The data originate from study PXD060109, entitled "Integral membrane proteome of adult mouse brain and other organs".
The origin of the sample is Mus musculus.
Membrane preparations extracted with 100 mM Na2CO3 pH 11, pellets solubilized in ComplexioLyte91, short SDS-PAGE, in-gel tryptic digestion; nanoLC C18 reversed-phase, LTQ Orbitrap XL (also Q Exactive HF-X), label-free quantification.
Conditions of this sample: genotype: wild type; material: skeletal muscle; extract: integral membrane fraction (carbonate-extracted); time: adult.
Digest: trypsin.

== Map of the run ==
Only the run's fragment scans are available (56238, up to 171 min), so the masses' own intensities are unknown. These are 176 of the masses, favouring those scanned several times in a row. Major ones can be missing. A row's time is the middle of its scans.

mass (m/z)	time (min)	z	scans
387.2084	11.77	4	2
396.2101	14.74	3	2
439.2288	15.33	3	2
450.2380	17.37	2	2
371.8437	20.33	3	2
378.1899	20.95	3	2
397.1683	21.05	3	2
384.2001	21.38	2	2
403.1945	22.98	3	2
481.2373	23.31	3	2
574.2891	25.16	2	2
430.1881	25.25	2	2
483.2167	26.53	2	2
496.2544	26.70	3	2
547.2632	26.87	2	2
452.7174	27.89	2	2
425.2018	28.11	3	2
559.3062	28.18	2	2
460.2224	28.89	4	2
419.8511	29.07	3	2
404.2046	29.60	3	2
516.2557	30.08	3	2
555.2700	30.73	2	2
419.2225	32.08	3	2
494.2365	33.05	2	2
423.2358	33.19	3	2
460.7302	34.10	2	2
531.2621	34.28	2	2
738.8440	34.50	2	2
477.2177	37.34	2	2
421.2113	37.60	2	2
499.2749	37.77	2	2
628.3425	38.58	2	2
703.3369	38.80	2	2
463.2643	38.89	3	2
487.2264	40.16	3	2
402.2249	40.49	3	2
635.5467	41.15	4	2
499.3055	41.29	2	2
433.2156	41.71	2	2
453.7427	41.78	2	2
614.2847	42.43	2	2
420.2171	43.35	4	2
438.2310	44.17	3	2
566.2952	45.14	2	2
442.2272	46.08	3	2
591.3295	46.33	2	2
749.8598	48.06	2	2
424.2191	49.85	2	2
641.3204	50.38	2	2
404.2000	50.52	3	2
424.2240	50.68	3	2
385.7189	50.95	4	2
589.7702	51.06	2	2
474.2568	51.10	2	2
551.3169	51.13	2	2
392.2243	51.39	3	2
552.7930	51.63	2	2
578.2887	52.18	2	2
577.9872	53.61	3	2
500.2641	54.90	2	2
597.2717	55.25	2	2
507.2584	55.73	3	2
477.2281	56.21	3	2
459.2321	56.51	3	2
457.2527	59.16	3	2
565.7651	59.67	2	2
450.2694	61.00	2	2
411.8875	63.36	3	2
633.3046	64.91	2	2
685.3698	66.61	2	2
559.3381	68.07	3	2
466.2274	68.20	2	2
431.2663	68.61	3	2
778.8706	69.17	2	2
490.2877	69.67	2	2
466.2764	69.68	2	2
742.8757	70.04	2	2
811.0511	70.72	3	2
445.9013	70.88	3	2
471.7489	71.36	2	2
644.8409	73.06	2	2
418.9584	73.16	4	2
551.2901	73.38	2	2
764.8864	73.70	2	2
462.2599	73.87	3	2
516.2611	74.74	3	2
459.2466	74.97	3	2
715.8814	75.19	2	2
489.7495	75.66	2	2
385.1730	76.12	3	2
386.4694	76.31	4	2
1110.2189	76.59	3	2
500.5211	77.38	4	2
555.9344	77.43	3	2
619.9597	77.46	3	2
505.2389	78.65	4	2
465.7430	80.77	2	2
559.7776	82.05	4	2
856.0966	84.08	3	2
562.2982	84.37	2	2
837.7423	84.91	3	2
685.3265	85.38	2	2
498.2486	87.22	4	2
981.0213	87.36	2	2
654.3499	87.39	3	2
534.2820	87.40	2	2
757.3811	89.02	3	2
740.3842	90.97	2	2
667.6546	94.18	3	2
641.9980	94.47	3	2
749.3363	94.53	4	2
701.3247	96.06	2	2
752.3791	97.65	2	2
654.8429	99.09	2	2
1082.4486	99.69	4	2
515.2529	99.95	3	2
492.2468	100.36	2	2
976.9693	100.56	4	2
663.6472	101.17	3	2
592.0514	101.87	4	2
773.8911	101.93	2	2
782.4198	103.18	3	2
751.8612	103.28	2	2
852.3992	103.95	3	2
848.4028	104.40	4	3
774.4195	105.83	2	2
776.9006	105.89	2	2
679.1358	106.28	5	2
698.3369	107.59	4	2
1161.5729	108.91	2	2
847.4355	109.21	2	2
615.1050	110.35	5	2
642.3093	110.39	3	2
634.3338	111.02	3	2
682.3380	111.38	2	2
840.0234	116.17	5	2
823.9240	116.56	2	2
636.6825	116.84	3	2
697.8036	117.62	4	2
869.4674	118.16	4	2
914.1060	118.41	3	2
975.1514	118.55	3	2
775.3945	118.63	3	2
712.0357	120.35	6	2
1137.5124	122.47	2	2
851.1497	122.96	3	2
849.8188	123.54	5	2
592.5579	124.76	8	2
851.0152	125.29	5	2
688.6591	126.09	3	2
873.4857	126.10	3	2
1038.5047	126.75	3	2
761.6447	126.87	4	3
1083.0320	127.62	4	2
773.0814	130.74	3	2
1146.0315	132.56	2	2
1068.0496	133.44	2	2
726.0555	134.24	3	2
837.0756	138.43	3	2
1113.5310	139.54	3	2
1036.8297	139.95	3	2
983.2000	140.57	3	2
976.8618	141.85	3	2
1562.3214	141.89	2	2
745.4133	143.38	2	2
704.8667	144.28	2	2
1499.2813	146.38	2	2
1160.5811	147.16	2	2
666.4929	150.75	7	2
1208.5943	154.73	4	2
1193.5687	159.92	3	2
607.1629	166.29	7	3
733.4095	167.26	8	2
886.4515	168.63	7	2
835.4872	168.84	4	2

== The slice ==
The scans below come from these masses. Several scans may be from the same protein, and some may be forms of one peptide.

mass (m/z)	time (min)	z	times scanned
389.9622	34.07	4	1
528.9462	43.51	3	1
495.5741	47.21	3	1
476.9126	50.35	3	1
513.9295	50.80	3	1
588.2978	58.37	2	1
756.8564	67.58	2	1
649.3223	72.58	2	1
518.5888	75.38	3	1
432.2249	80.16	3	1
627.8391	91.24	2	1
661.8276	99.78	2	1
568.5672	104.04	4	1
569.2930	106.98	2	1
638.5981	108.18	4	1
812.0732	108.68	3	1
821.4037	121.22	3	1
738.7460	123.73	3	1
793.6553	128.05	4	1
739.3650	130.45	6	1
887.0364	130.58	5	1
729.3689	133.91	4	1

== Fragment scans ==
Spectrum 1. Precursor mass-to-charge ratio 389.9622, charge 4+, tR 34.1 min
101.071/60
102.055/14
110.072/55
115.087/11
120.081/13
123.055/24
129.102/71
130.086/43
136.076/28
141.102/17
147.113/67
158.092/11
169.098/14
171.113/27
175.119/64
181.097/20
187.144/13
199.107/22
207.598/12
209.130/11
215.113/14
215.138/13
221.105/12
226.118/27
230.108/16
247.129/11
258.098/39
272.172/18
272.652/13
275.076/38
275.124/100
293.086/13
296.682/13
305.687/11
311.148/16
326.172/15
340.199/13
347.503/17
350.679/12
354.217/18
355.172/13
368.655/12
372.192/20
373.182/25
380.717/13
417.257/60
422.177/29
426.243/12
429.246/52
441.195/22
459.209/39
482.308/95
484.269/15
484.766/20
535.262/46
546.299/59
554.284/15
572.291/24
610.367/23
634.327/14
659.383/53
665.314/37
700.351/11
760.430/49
Peak assignments: y1 = 175.119; y4 = 417.257; y4(2+) = 209.130; y5 = 546.299; y6 = 659.383; y7 = 760.430; y7(2+) = 380.717; y8(2+) = 429.246; b2 = 275.124; b4 = 459.209; b4(2+) = 230.108; b5 = 572.291; b6 = 700.351; b6(2+) = 350.679; y1-17 = 158.092; y9-18(2+) = 484.269; y9-17(2+) = 484.766; b4-18 = 441.195; b4-18(2+) = 221.105; b5-18 = 554.284; a2 = 247.129; int. PT-28 = 171.113; int. PT-18 = 181.097; int. TL-28 = 187.144; int. PT = 199.107; int. TL = 215.138; int. QP = 226.118; imm Q = 101.071; imm E = 102.055; imm H = 110.072
Assignment: HHPSIQPTLEGGKR
Posterior probability: 0.99

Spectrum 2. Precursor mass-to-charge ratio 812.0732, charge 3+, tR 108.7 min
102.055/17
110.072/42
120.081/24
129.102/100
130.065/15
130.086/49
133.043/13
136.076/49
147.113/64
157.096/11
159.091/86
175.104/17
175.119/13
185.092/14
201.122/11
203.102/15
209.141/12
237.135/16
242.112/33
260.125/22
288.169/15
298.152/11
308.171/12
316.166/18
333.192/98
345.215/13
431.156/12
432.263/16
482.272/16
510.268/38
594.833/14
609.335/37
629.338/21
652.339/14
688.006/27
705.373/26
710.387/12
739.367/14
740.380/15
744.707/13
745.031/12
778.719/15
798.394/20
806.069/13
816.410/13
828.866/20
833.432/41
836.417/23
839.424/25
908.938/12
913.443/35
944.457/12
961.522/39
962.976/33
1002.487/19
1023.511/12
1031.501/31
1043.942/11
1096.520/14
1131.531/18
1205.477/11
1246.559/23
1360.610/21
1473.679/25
Peak assignments: y1 = 147.113; y2 = 333.192; y3 = 432.263; y5 = 705.373; y6 = 833.432; y7 = 961.522; y9(2+) = 594.833; y10(2+) = 652.339; y12(2+) = 798.394; y14(2+) = 913.443; y15(2+) = 962.976; y16(2+) = 1031.501; y18(3+) = 744.707; b2 = 203.102; b3 = 260.125; b5 = 510.268; b6 = 609.335; b7 = 710.387; b8 = 839.424; b9 = 1002.487; b10 = 1131.531; b11 = 1246.559; b12 = 1360.610; b13 = 1473.679; b16(2+) = 908.938; y1-18 = 129.102; y1-17 = 130.086; y2-17 = 316.166; y6-17 = 816.410; b2-18 = 185.092; b3-18 = 242.112; a5 = 482.272; parent-18(3+) = 806.069; int. VT = 201.122; int. HV-28 = 209.141; int. HV = 237.135; int. GLH = 308.171; imm E = 102.055; imm H = 110.072; imm Y = 136.076; imm W = 159.091
Assignment: TTGLHVTEYEDNLKQSWVWK
Posterior probability: 0.99

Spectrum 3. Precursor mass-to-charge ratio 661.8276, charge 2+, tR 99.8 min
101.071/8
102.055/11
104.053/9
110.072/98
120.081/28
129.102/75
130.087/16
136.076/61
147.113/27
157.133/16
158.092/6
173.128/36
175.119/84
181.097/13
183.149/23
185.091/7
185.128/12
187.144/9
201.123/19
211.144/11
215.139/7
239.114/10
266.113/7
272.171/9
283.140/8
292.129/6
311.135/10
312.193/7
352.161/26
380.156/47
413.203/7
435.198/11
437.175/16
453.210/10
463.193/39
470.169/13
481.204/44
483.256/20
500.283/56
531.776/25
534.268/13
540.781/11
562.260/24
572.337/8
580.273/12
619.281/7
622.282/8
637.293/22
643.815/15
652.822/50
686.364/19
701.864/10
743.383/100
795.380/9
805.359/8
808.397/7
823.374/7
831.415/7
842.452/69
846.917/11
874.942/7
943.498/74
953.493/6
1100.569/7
Peak assignments: y1 = 175.119; y4 = 500.283; y5 = 686.364; y6 = 743.383; y7 = 842.452; y8 = 943.498; y9(2+) = 540.781; b3 = 380.156; b4 = 481.204; b5 = 580.273; b6 = 637.293; b7 = 823.374; y1-17 = 158.092; y4-17 = 483.256; y9-18(2+) = 531.776; b4-18 = 463.193; b5-18 = 562.260; b6-18 = 619.281; b7-18 = 805.359; a3 = 352.161; a4 = 453.210; a7 = 795.380; parent-18(2+) = 652.822; int. TV-28 = 173.128; int. PL-28 = 183.149; int. TV = 201.123; int. PL = 211.144; int. HT = 239.114; imm H = 110.072
Assignment: [+27.9949]-VDHTVGWPLDR
Posterior probability: 0.90

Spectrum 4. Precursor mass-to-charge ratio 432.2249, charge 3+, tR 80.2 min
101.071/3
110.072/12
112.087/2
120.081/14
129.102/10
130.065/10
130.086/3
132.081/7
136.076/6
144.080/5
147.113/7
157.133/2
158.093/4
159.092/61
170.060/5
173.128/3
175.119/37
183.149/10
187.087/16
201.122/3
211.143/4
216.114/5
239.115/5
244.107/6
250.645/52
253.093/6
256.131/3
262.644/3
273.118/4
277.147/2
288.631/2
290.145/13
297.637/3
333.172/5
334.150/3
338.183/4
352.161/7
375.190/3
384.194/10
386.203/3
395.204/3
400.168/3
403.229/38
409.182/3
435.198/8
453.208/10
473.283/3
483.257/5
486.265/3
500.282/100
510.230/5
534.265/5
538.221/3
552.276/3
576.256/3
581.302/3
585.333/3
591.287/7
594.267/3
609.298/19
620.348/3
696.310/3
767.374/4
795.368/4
Against scan 3, the neutral mass is about 27.99 Da lighter. The peaks in common include that scan's y1 and y4. Shifted by that mass: that scan's b3 to 352.161, b4 to 453.208, b5 to 552.276, b6 to 609.298.
Peak assignments: y1 = 175.119; y2 = 290.145; y3 = 403.229; y4 = 500.282; y4(2+) = 250.645; b3 = 352.161; b4 = 453.208; b5 = 552.276; b6 = 609.298; y1-17 = 158.093; y2-17 = 273.118; y3-17 = 386.203; y4-17 = 483.257; b3-18 = 334.150; b4-18 = 435.198; b5-18 = 534.265; b6-18 = 591.287; a6 = 581.302; int. TV-28 = 173.128; int. PL-28 = 183.149; int. TV = 201.122; int. PL = 211.143; int. GW-28 = 216.114; int. HT = 239.115; int. GW = 244.107; int. DH = 253.093; int. HTV = 338.183; int. HTVG = 395.204; imm H = 110.072; imm R-17 = 112.087; imm W = 159.092
Assignment: VDHTVGWPLDR
Posterior probability: 0.90

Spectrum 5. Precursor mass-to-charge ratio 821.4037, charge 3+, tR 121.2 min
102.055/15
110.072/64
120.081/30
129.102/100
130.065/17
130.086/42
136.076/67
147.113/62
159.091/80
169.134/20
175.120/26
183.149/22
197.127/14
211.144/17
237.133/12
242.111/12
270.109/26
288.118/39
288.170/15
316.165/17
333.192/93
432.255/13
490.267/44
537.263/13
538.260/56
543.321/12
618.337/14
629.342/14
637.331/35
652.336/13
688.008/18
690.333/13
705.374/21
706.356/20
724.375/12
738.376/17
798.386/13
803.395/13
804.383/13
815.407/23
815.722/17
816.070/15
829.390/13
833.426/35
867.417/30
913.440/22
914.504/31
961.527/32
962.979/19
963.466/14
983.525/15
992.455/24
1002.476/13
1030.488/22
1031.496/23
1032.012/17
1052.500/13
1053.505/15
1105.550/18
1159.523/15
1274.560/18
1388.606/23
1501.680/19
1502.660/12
Relative to scan 2, the neutral mass is about 27.99 Da heavier. Shared peaks include scan 2's y5, y6, y7, y10(2+), y12(2+), y14(2+), y15(2+) and y16(2+). Moved by the same mass: scan 2's b3 to 288.118, b5 to 538.260, b6 to 637.331, b7 to 738.376, b8 to 867.417.
Peak assignments: y1 = 147.113; y2 = 333.192; y3 = 432.255; y4 = 618.337; y5 = 705.374; y6 = 833.426; y7 = 961.527; y10(2+) = 652.336; y12(2+) = 798.386; y14(2+) = 913.440; y15(2+) = 962.979; y16(2+) = 1031.496; b3 = 288.118; b5 = 538.260; b6 = 637.331; b7 = 738.376; b8 = 867.417; b9 = 1030.488; b10 = 1159.523; b11 = 1274.560; b12 = 1388.606; b13 = 1501.680; y1-18 = 129.102; y1-17 = 130.086; y2-17 = 316.165; b3-18 = 270.109; a1 = 102.055; parent-17(3+) = 815.722; int. HV = 237.133; imm H = 110.072; imm Y = 136.076; imm W = 159.091
Assignment: [+27.9949]-TTGLHVTEYEDNLKQSWVWK
Posterior probability: 0.65
Close rivals: TT[+27.9949]GLHVTEYEDNLKQSWVWK [0.15]; T[+27.9949]TGLHVTEYEDNLKQSWVWK [0.10]

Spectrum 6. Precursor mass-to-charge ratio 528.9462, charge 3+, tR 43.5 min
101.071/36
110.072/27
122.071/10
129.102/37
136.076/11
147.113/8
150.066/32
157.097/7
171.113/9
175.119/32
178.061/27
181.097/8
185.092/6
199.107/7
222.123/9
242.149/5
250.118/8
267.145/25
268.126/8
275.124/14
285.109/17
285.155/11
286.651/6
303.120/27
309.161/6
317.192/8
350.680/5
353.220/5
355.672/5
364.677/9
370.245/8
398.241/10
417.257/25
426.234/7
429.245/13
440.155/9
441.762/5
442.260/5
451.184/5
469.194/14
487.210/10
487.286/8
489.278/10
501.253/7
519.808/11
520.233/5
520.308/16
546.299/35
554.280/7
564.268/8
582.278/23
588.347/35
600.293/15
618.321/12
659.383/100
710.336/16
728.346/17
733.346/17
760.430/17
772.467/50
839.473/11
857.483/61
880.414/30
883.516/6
Compared with scan 1, the neutral mass is about 28.00 Da heavier. The peaks in common include that scan's y1, y4, y5, y6, y7 and y8(2+). Moved by the same mass, divided by the ion's charge: scan 1's b2 to 303.120, b5 to 600.293, b6 to 728.346, b6(2+) to 364.677.
Peak assignments: y1 = 175.119; y4 = 417.257; y5 = 546.299; y6 = 659.383; y7 = 760.430; y8 = 857.483; y8(2+) = 429.245; b2 = 303.120; b5 = 600.293; b6 = 728.346; b6(2+) = 364.677; y8-18 = 839.473; b2-18 = 285.109; b4-18 = 469.194; b5-18 = 582.278; b6-18 = 710.336; b6-18(2+) = 355.672; a2 = 275.124; int. PS-28 = 157.097; int. PT-28 = 171.113; int. PT-18 = 181.097; int. PS = 185.092; int. PT = 199.107; int. IQ = 242.149; int. PSIQ = 426.234; imm Q = 101.071; imm H = 110.072
Assignment: [+27.9949]-HHPSIQPTLEGGKR
Posterior probability: 0.80
Close rivals: anything else [0.20]

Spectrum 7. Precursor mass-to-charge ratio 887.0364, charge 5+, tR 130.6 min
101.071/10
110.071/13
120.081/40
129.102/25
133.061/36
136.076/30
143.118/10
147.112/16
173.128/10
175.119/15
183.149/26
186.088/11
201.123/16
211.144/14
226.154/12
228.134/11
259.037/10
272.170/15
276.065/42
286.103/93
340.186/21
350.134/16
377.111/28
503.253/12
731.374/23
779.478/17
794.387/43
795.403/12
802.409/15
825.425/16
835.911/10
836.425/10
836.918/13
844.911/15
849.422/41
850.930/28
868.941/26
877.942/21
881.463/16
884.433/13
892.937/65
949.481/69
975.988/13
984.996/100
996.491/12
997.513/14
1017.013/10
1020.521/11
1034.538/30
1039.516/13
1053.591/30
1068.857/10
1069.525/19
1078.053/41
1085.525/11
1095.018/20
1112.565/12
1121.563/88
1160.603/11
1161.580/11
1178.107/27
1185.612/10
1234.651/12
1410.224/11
Peak assignments: y1 = 147.112; y7 = 779.478; y15(2+) = 849.422; y16(2+) = 892.937; y17(2+) = 949.481; y18(2+) = 984.996; y19(2+) = 1034.538; y20(2+) = 1078.053; y21(2+) = 1121.563; y22(2+) = 1178.107; y23(2+) = 1234.651; b2 = 276.065; b3 = 377.111; y1-18 = 129.102; y16-17(2+) = 884.433; y18-18(2+) = 975.988; y20-17(2+) = 1069.525; y21-18(2+) = 1112.565; int. IS-28 = 173.128; int. PI-28 = 183.149; int. GQ = 186.088; int. IS = 201.123; int. PI = 211.144; int. PK = 226.154; int. PIE = 340.186; int. SFD = 350.134; int. PIEY = 503.253; imm Q = 101.071; imm H = 110.071; imm F = 120.081; imm Y = 136.076
Assignment: DC[+57.0215]TPIEYPKPDGQISFDLLSSVALSGTNHEHDQPAHLTLK
Posterior probability: 0.90

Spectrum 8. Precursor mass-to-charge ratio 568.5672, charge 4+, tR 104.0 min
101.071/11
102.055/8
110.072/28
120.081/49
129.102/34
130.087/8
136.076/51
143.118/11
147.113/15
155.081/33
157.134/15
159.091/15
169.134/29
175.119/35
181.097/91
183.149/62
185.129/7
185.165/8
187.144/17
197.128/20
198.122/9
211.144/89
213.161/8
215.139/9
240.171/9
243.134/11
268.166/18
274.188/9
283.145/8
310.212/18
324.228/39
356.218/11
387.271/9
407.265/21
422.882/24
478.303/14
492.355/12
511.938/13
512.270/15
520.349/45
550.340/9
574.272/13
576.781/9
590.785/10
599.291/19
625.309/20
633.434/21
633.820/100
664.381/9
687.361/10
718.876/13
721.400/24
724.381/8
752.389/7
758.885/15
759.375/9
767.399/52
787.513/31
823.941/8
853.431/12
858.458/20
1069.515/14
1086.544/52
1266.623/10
Peak assignments: no ion series assigned
Assignment: none found

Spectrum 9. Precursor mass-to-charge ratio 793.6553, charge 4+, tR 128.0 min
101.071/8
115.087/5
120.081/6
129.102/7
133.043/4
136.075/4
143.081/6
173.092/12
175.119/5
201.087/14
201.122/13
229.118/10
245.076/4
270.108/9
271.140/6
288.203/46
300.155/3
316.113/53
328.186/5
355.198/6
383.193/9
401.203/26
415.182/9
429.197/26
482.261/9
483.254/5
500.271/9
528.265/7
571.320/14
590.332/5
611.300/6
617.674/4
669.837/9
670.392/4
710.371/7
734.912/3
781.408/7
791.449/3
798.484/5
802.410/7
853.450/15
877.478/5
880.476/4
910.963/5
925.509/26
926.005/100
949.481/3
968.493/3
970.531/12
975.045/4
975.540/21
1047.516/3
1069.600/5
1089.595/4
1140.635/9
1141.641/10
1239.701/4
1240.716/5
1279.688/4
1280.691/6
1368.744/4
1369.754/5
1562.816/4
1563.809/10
Peak assignments: y4 = 590.332; y6 = 802.410; y7 = 949.481; y14(2+) = 853.450; y15(2+) = 910.963; y17(2+) = 1047.516; b2 = 143.081; b3 = 271.140; y1-18 = 129.102; a2 = 115.087; imm Q = 101.071; imm F = 120.081; imm C(cam) = 133.043
Assignment: AAQIGAHTLSGAC[+57.0215]LDPAAFKELFPDWKEK
Posterior probability: 0.90

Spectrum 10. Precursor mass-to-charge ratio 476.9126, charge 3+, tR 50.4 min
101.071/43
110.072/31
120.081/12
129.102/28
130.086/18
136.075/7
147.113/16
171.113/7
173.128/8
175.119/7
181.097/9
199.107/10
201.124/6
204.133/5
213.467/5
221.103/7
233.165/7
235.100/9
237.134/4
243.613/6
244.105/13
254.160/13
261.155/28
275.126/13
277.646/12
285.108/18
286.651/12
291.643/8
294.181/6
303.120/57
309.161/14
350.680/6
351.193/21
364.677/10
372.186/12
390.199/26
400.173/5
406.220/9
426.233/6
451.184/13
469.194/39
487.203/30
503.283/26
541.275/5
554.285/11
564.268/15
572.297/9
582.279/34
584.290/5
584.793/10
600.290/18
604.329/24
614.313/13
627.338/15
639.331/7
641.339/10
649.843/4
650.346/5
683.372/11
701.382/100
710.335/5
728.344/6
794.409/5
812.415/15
Peak assignments: y1 = 147.113; y2 = 204.133; y3 = 261.155; y4 = 390.199; y5 = 503.283; y6 = 604.329; y7 = 701.382; y7(2+) = 351.193; b2 = 303.120; b3 = 400.173; b4 = 487.203; b4(2+) = 244.105; b5 = 600.290; b6 = 728.344; b6(2+) = 364.677; b10(2+) = 584.793; y1-18 = 129.102; y1-17 = 130.086; y4-18 = 372.186; y7-18 = 683.372; y8-17 = 812.415; y8-18(2+) = 406.220; b2-18 = 285.108; b4-18 = 469.194; b4-18(2+) = 235.100; b5-18 = 582.279; b5-18(2+) = 291.643; b6-18 = 710.335; a2 = 275.126; a5 = 572.297; int. PT-28 = 171.113; int. SI-28 = 173.128; int. PT-18 = 181.097; int. PT = 199.107; int. SI = 201.124; int. PSIQ = 426.233; imm Q = 101.071; imm H = 110.072
Assignment: [+27.9949]-HHPSIQPTLEGGK
Posterior probability: 0.90

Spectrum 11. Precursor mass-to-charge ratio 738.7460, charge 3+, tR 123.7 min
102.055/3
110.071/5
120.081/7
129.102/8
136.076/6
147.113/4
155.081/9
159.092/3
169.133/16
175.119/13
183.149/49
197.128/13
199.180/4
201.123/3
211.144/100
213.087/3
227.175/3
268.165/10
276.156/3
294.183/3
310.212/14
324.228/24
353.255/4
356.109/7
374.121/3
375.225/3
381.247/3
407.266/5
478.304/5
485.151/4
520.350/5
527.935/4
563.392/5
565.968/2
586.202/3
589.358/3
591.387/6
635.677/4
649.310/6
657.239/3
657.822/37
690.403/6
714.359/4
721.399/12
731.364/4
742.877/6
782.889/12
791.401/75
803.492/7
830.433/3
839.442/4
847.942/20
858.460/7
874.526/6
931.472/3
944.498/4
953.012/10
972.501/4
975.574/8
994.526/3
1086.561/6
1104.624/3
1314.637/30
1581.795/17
Peak assignments: y1 = 175.119; y6 = 721.399; y7 = 858.460; y8 = 972.501; y11 = 1314.637; y11(2+) = 657.822; y12(2+) = 714.359; y13(2+) = 742.877; y14 = 1581.795; y14(2+) = 791.401; y15(2+) = 847.942; y17(2+) = 953.012; y17(3+) = 635.677; b2 = 211.144; b3 = 310.212; b4 = 407.266; b5 = 520.350; y11-17(2+) = 649.310; y14-17(2+) = 782.889; y17-17(2+) = 944.498; a2 = 183.149; int. PG = 155.081; int. PV-28 = 169.133; int. PV = 197.128; int. IL-28 = 199.180; int. IL = 227.175; int. LPG = 268.165; int. PVP = 294.183; int. PIL = 324.228; int. ILPG = 381.247; int. PILPG = 478.304; int. PILPGL = 591.387; imm H = 110.071; imm Y = 136.076
Assignment: IPVPILPGLPMNNHGNYIVR
Posterior probability: 0.99

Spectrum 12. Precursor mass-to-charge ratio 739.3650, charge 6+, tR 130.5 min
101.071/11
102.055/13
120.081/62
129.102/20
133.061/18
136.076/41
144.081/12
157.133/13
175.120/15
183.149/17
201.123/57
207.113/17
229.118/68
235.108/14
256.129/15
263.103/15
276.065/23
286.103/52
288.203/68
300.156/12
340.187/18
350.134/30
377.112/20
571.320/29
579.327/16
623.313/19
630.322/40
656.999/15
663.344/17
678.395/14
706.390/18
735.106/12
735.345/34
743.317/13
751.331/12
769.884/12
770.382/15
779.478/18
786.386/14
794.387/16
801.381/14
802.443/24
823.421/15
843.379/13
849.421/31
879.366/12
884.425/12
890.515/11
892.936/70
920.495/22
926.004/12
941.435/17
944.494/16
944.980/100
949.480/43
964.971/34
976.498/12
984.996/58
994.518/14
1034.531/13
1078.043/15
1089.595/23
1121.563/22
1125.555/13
The same neutral mass as scan 7, in a different charge state and at about the same time. Shared peaks include that scan's y7, y15(2+), y16(2+), y17(2+), y18(2+), y19(2+), y20(2+) and y21(2+).
Peak assignments: y7 = 779.478; y13(2+) = 770.382; y15(2+) = 849.421; y16(2+) = 892.936; y17(2+) = 949.480; y18(2+) = 984.996; y18(3+) = 656.999; y19(2+) = 1034.531; y20(2+) = 1078.043; y21(2+) = 1121.563; b2 = 276.065; b3 = 377.112; b13(2+) = 751.331; y1-18 = 129.102; y8-17 = 890.515; y16-17(2+) = 884.425; int. PIE = 340.187; int. SFD = 350.134; int. PKPDGQ = 623.313; imm Q = 101.071; imm E = 102.055; imm F = 120.081; imm Y = 136.076
Assignment: DC[+57.0215]TPIEYPKPDGQISFDLLSSVALSGTNHEHDQPAHLTLK
Posterior probability: 0.90

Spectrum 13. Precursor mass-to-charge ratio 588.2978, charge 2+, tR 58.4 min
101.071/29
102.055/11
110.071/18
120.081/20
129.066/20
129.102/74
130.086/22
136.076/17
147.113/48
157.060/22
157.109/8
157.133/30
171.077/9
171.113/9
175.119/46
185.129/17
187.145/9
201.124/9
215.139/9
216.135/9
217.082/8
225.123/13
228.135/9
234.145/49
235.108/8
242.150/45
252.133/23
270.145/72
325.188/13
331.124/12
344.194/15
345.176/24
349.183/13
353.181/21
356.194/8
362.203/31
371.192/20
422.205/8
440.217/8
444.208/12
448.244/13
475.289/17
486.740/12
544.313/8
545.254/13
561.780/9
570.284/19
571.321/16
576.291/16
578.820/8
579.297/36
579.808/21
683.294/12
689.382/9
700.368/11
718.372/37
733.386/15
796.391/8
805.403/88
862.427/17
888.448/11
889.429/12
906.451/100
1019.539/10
Peak assignments: y1 = 147.113; y2 = 234.145; y3 = 362.203; y4 = 475.289; y6 = 718.372; y7 = 805.403; y8 = 906.451; y9 = 1019.539; b1 = 157.060; b2 = 270.145; b3 = 371.192; y1-18 = 129.102; y1-17 = 130.086; y2-18 = 216.135; y3-18 = 344.194; y3-17 = 345.176; y5-18 = 571.321; y6-18 = 700.368; y8-18 = 888.448; y8-17 = 889.429; b2-18 = 252.133; b3-18 = 353.181; b4-18 = 440.217; b6-18 = 683.294; a1 = 129.066; a2 = 242.150; parent-18(2+) = 579.297; int. LT-28 = 187.145; int. LT = 215.139; int. SE = 217.082; int. NL = 228.135; int. SEN = 331.124; int. NLQ = 356.194; int. SENL = 444.208; imm Q = 101.071; imm E = 102.055
Assignment: [+27.9949]-QLTSENLQSK
Posterior probability: 0.90

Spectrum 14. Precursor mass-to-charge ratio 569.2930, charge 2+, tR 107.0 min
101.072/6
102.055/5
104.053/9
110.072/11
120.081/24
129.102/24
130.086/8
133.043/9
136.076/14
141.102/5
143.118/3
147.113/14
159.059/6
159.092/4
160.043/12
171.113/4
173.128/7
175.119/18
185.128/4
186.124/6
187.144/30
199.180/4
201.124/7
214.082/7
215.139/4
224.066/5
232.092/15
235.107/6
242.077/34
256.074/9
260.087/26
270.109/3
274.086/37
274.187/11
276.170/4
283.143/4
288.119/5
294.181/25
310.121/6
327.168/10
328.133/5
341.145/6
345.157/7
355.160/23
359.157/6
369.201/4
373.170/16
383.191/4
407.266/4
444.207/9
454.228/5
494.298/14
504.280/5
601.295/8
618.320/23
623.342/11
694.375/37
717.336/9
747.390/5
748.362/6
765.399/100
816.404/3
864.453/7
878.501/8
Peak assignments: y1 = 147.113; y2 = 294.181; y3 = 407.266; y4 = 494.298; y5 = 623.342; y6 = 694.375; y7 = 765.399; y8 = 878.501; b3 = 260.087; b4 = 373.170; b5 = 444.207; y1-18 = 129.102; y1-17 = 130.086; y2-18 = 276.170; y7-18 = 747.390; b3-18 = 242.077; b4-18 = 355.160; a3 = 232.092; int. SL-28 = 173.128; int. LA = 185.128; int. SL = 201.124; int. AES-18 = 270.109; int. AES = 288.119; int. AAES = 359.157; imm E = 102.055; imm F = 120.081
Assignment: [+27.9949]-SGSLAAESIFK
Posterior probability: 0.75
Close rivals: SGS[+27.9949]LAAESIFK [0.10]; anything else [0.15]

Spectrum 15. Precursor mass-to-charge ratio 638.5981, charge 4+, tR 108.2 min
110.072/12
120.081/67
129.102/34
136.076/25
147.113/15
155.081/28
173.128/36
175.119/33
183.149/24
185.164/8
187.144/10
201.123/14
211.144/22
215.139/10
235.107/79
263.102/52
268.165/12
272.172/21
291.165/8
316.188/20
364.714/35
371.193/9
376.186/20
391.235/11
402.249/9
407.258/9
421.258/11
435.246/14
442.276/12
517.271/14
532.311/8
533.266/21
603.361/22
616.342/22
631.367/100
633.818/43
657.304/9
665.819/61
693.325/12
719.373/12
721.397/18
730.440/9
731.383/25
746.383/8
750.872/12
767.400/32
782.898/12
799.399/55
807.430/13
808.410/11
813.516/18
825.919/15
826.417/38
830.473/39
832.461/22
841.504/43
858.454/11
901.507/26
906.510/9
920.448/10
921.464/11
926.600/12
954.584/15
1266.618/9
Peak assignments: y1 = 175.119; y6 = 721.397; y7 = 858.454; y11(2+) = 665.819; y13(2+) = 750.872; y14(2+) = 799.399; y14(3+) = 533.266; b3 = 435.246; b5 = 631.367; b5(2+) = 316.188; b6(2+) = 364.714; b7 = 841.504; b7(2+) = 421.258; b8 = 954.584; y11-64(2+) = 633.818; y11-17(2+) = 657.304; y14-64(2+) = 767.400; int. LPG = 268.165; imm H = 110.072; imm Y = 136.076
Assignment: [+27.9949]-HRIPVPILPGLPM[+15.9949]NNHGNYIVR
Posterior probability: 0.30
Close rivals: anything else [0.70]

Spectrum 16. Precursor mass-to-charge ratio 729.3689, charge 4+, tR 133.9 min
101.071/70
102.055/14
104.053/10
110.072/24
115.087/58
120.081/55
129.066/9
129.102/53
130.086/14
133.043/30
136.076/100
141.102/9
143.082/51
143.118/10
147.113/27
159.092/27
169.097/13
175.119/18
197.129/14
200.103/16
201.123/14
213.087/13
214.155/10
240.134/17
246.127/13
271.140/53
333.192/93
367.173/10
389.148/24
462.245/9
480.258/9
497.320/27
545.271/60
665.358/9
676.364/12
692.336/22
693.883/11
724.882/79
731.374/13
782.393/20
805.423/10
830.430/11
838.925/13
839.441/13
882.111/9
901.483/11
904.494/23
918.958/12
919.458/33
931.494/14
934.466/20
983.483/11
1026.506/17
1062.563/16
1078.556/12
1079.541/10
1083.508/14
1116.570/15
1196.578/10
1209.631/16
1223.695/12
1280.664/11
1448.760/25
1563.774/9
Relative to scan 9, this peptide measures about 257.15 Da lighter. Recurring here: that scan's b2 and b3. Shifted by that mass, divided by the ion's charge: that scan's y4 to 333.192 (y2 here), y6 to 545.271 (y4 here), y7 to 692.336 (y5 here), y14(2+) to 724.882 (y12(2+) here), y17(2+) to 918.958 (y15(2+) here).
Peak assignments: y1 = 147.113; y2 = 333.192; y4 = 545.271; y5 = 692.336; y6 = 805.423; y7 = 934.466; y8 = 1062.563; y9 = 1209.631; y10 = 1280.664; y11(2+) = 676.364; y12 = 1448.760; y12(2+) = 724.882; y15(2+) = 918.958; y18(2+) = 1026.506; y24(3+) = 882.111; b2 = 143.082; b3 = 271.140; b12 = 1078.556; b16 = 1563.774; b16(2+) = 782.393; y1-18 = 129.102; y1-17 = 130.086; y14-17(2+) = 830.430; a2 = 115.087; int. GA = 129.066; int. PA-28 = 141.102; int. PA = 169.097; int. AQ = 200.103; int. LS = 201.123; int. DP = 213.087; int. PAA = 240.134; int. GAHT = 367.173; int. C[+57.0215]LD = 389.148; imm Q = 101.071; imm E = 102.055; imm H = 110.072; imm F = 120.081; imm C(cam) = 133.043; imm W = 159.092
Assignment: AAQIGAHTLSGAC[+57.0215]LDPAAFKELFPDWK
Posterior probability: 0.99

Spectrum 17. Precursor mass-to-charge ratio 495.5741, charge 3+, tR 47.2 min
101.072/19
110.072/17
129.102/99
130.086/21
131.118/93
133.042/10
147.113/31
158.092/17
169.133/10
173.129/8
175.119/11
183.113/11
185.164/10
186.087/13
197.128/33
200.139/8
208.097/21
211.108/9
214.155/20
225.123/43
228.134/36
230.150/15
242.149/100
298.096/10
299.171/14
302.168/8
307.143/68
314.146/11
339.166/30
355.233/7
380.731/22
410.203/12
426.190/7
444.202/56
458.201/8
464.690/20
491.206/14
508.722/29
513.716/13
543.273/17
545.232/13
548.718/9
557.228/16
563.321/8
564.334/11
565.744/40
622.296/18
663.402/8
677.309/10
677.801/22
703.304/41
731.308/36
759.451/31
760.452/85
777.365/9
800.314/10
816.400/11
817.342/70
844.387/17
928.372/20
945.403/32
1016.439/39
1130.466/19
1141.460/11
Peak assignments: y1 = 147.113; y2 = 307.143; y3 = 444.202; y4 = 543.273; y5 = 703.304; y6 = 817.342; y7 = 945.403; y8 = 1016.439; y8(2+) = 508.722; y9(2+) = 565.744; b2 = 242.149; b3 = 355.233; y1-18 = 129.102; y1-17 = 130.086; y3-18 = 426.190; y6-17 = 800.314; y7-17 = 928.372; y7-17(2+) = 464.690; y9-17(2+) = 557.228; y11-17(2+) = 677.801; b2-17 = 225.123; a2 = 214.155; int. NA-28 = 158.092; int. NA = 186.087; int. IN-28 = 200.139; int. IN = 228.134; int. HC[+57.0215] = 298.096; int. INA = 299.171; int. NAQ = 314.146; imm Q = 101.072; imm H = 110.072; imm C(cam) = 133.042
Assignment: LQINAQNC[+57.0215]VHC[+57.0215]K
Posterior probability: 0.99

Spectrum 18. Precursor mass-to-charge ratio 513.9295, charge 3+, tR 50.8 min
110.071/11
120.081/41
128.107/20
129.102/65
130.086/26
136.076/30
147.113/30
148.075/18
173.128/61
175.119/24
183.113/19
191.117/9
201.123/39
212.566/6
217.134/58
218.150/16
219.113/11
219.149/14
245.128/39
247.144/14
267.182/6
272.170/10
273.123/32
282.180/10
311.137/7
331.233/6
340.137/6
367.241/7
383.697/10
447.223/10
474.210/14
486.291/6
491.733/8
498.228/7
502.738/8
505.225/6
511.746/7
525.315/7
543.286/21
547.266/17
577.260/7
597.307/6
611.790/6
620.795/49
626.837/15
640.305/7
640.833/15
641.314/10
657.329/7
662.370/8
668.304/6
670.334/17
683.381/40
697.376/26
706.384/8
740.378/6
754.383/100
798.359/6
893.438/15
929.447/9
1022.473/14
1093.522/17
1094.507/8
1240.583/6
Peak assignments: y1 = 147.113; y2 = 218.150; y3 = 331.233; y5 = 525.315; y6 = 662.370; y8 = 893.438; y8(2+) = 447.223; y9 = 1022.473; y9(2+) = 511.746; y10 = 1093.522; y10(2+) = 547.266; y11 = 1240.583; y11(2+) = 620.795; y12(2+) = 670.334; b2 = 201.123; y1-18 = 129.102; y1-17 = 130.086; y9-18(2+) = 502.738; y11-18(2+) = 611.790; b2-18 = 183.113; b3-18 = 282.180; a2 = 173.128; imm H = 110.071; imm F = 120.081
Assignment: VTVFAEGC[+71.0371]HGHLAK
Posterior probability: 0.75
Close rivals: anything else [0.25]

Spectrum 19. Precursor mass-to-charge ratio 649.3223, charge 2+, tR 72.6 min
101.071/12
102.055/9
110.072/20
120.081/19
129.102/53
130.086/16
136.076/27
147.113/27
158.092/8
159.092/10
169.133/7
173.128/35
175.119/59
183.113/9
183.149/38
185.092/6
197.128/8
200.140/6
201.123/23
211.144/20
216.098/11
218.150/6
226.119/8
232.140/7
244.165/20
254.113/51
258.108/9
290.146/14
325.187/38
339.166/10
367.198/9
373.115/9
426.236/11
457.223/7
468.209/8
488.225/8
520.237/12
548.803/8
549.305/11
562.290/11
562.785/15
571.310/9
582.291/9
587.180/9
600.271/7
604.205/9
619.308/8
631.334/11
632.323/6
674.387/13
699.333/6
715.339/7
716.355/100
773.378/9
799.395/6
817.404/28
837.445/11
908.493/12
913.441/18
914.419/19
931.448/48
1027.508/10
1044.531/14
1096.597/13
Peak assignments: y1 = 175.119; y2 = 290.146; y4 = 520.237; y5 = 619.308; y6 = 716.355; y7 = 817.404; y8 = 931.448; y9 = 1044.531; b3 = 254.113; b4 = 367.198; b6 = 582.291; y1-17 = 158.092; y6-17 = 699.333; y7-18 = 799.395; y8-18 = 913.441; y8-17 = 914.419; y8-18(2+) = 457.223; y9-17 = 1027.508; y10-18(2+) = 562.290; y10-17(2+) = 562.785; a3 = 226.119; int. PV-28 = 169.133; int. VT-28 = 173.128; int. VT-18 = 183.113; int. PL-28 = 183.149; int. PV = 197.128; int. VT = 201.123; int. PL = 211.144; int. NT = 216.098; int. PLN = 325.187; int. PLNT = 426.236; imm E = 102.055
Assignment: [+27.9949]-GAPLNTPVTEDR
Posterior probability: 0.85
Close rivals: anything else [0.15]

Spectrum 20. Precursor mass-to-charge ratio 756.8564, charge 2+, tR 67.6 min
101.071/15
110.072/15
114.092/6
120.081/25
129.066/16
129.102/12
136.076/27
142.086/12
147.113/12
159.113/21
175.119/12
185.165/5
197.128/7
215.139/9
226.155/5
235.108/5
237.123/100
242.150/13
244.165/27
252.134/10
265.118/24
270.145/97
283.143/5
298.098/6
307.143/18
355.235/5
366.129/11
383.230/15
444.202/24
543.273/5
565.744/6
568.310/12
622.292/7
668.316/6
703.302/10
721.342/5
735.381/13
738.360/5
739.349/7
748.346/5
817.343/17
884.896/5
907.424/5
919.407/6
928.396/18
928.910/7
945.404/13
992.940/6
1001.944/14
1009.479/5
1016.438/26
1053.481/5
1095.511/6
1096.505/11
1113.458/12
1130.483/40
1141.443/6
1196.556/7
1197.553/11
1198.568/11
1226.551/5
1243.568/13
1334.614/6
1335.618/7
Relative to scan 17, the neutral mass is about 28.00 Da heavier. The peaks in common include scan 17's y2, y3, y4, y5, y6, y7, y8 and y9(2+). Moved by the same mass: scan 17's b2 to 270.145, b3 to 383.230.
Peak assignments: y1 = 147.113; y2 = 307.143; y3 = 444.202; y4 = 543.273; y5 = 703.302; y6 = 817.343; y7 = 945.404; y8 = 1016.438; y9 = 1130.483; y9(2+) = 565.744; y10 = 1243.568; y10(2+) = 622.292; b1 = 142.086; b2 = 270.145; b3 = 383.230; b5 = 568.310; y1-18 = 129.102; y9-17 = 1113.458; y10-17 = 1226.551; b2-18 = 252.134; a1 = 114.092; a2 = 242.150; a3 = 355.235; parent-17(2+) = 748.346; int. HC[+57.0215] = 298.098; imm Q = 101.071; imm H = 110.072
Assignment: [+27.9949]-LQINAQNC[+57.0215]VHC[+57.0215]K
Posterior probability: 0.85
Close rivals: anything else [0.15]

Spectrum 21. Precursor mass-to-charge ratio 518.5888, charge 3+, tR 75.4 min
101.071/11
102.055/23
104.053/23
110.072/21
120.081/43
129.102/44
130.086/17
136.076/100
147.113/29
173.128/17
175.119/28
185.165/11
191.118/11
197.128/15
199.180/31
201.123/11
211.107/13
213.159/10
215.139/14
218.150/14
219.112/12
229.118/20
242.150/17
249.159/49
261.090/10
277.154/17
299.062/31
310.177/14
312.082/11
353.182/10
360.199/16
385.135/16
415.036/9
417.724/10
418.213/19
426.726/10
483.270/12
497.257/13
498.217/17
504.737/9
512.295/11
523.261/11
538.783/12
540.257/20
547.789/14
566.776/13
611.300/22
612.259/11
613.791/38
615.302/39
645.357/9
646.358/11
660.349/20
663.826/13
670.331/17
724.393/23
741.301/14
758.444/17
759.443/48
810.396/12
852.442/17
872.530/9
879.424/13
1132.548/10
Peak assignments: y1 = 147.113; y2 = 218.150; y8 = 879.424; y9(2+) = 504.737; y10(2+) = 540.257; y11(2+) = 613.791; b2 = 229.118; y1-18 = 129.102; y1-17 = 130.086; b2-18 = 211.107; b3-18 = 310.177; a2 = 201.123; imm E = 102.055; imm H = 110.072; imm F = 120.081
Assignment: [+27.9949]-VTVFAEGC[+57.0215]HGHLAK
Posterior probability: 0.70
Close rivals: VT[+27.9949]VFAEGC[+57.0215]HGHLAK [0.15]; anything else [0.15]

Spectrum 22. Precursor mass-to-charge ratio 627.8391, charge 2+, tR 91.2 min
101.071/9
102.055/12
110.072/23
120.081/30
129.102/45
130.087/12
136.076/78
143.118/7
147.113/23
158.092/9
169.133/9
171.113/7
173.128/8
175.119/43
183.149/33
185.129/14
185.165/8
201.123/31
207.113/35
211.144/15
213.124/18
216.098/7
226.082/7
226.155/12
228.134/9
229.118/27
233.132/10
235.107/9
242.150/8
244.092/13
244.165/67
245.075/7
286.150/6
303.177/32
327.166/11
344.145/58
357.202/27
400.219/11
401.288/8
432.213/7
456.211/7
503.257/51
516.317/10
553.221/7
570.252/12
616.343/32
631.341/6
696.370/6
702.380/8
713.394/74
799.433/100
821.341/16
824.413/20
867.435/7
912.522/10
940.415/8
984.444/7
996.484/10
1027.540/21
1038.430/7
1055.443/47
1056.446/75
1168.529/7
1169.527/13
Peak assignments: y1 = 147.113; y2 = 244.165; b2 = 213.124; b3 = 327.166; b4 = 456.211; b6 = 570.252; y1-18 = 129.102; y1-17 = 130.087; y2-18 = 226.155; b6-17 = 553.221; a2 = 185.129; imm Q = 101.071; imm E = 102.055
Assignment: [+27.9949]-ALNEGGLQSIPK
Posterior probability: 0.40
Close rivals: anything else [0.60]

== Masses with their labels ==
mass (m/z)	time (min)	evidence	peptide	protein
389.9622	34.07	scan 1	HHPSIQPTLEGGKR	Etfdh
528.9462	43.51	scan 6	[+27.9949]-HHPSIQPTLEGGKR (uncertain)	Etfdh, if the peptide is right
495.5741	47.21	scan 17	LQINAQNC[+57.0215]VHC[+57.0215]K	Etfdh
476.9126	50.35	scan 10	[+27.9949]-HHPSIQPTLEGGK	Etfdh
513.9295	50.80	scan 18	VTVFAEGC[+71.0371]HGHLAK (uncertain)	Etfdh, if the peptide is right
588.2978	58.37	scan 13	[+27.9949]-QLTSENLQSK	Etfdh
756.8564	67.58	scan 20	[+27.9949]-LQINAQNC[+57.0215]VHC[+57.0215]K	Etfdh
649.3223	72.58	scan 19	[+27.9949]-GAPLNTPVTEDR	Etfdh
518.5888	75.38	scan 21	[+27.9949]-VTVFAEGC[+57.0215]HGHLAK (site uncertain)	Etfdh
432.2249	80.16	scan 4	VDHTVGWPLDR	Etfdh
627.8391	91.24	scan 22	[+27.9949]-ALNEGGLQSIPK (only a guess)	Etfdh, if the peptide is right
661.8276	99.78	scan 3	[+27.9949]-VDHTVGWPLDR	Etfdh
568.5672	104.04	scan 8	not assigned	-
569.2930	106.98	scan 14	[+27.9949]-SGSLAAESIFK (site uncertain)	Etfdh
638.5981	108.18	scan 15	[+27.9949]-HRIPVPILPGLPM[+15.9949]NNHGNYIVR (only a guess)	Etfdh, if the peptide is right
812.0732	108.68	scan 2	TTGLHVTEYEDNLKQSWVWK	Etfdh
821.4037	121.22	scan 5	[+27.9949]-TTGLHVTEYEDNLKQSWVWK (site uncertain)	Etfdh
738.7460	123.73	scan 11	IPVPILPGLPMNNHGNYIVR	Etfdh
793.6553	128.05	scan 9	AAQIGAHTLSGAC[+57.0215]LDPAAFKELFPDWKEK	Etfdh
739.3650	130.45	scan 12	DC[+57.0215]TPIEYPKPDGQISFDLLSSVALSGTNHEHDQPAHLTLK	Etfdh
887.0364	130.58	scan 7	DC[+57.0215]TPIEYPKPDGQISFDLLSSVALSGTNHEHDQPAHLTLK	Etfdh
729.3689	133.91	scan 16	AAQIGAHTLSGAC[+57.0215]LDPAAFKELFPDWK	Etfdh

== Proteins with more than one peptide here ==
- Scans 1, 2, 3, 4, 5, 7, 9, 10, 11, 12, 13, 14, 16, 17, 19, 20 and 21: 13 peptides of Electron transfer flavoprotein-ubiquinone oxidoreductase, mitochondrial (Etfdh, Q921G7). These scans cover residues 105-145, 155-174, 240-253, 290-300, 344-357, 405-445, 500-539 and 578-589 of its 616 residues. Scans 6, 15, 18 and 22 may belong here too.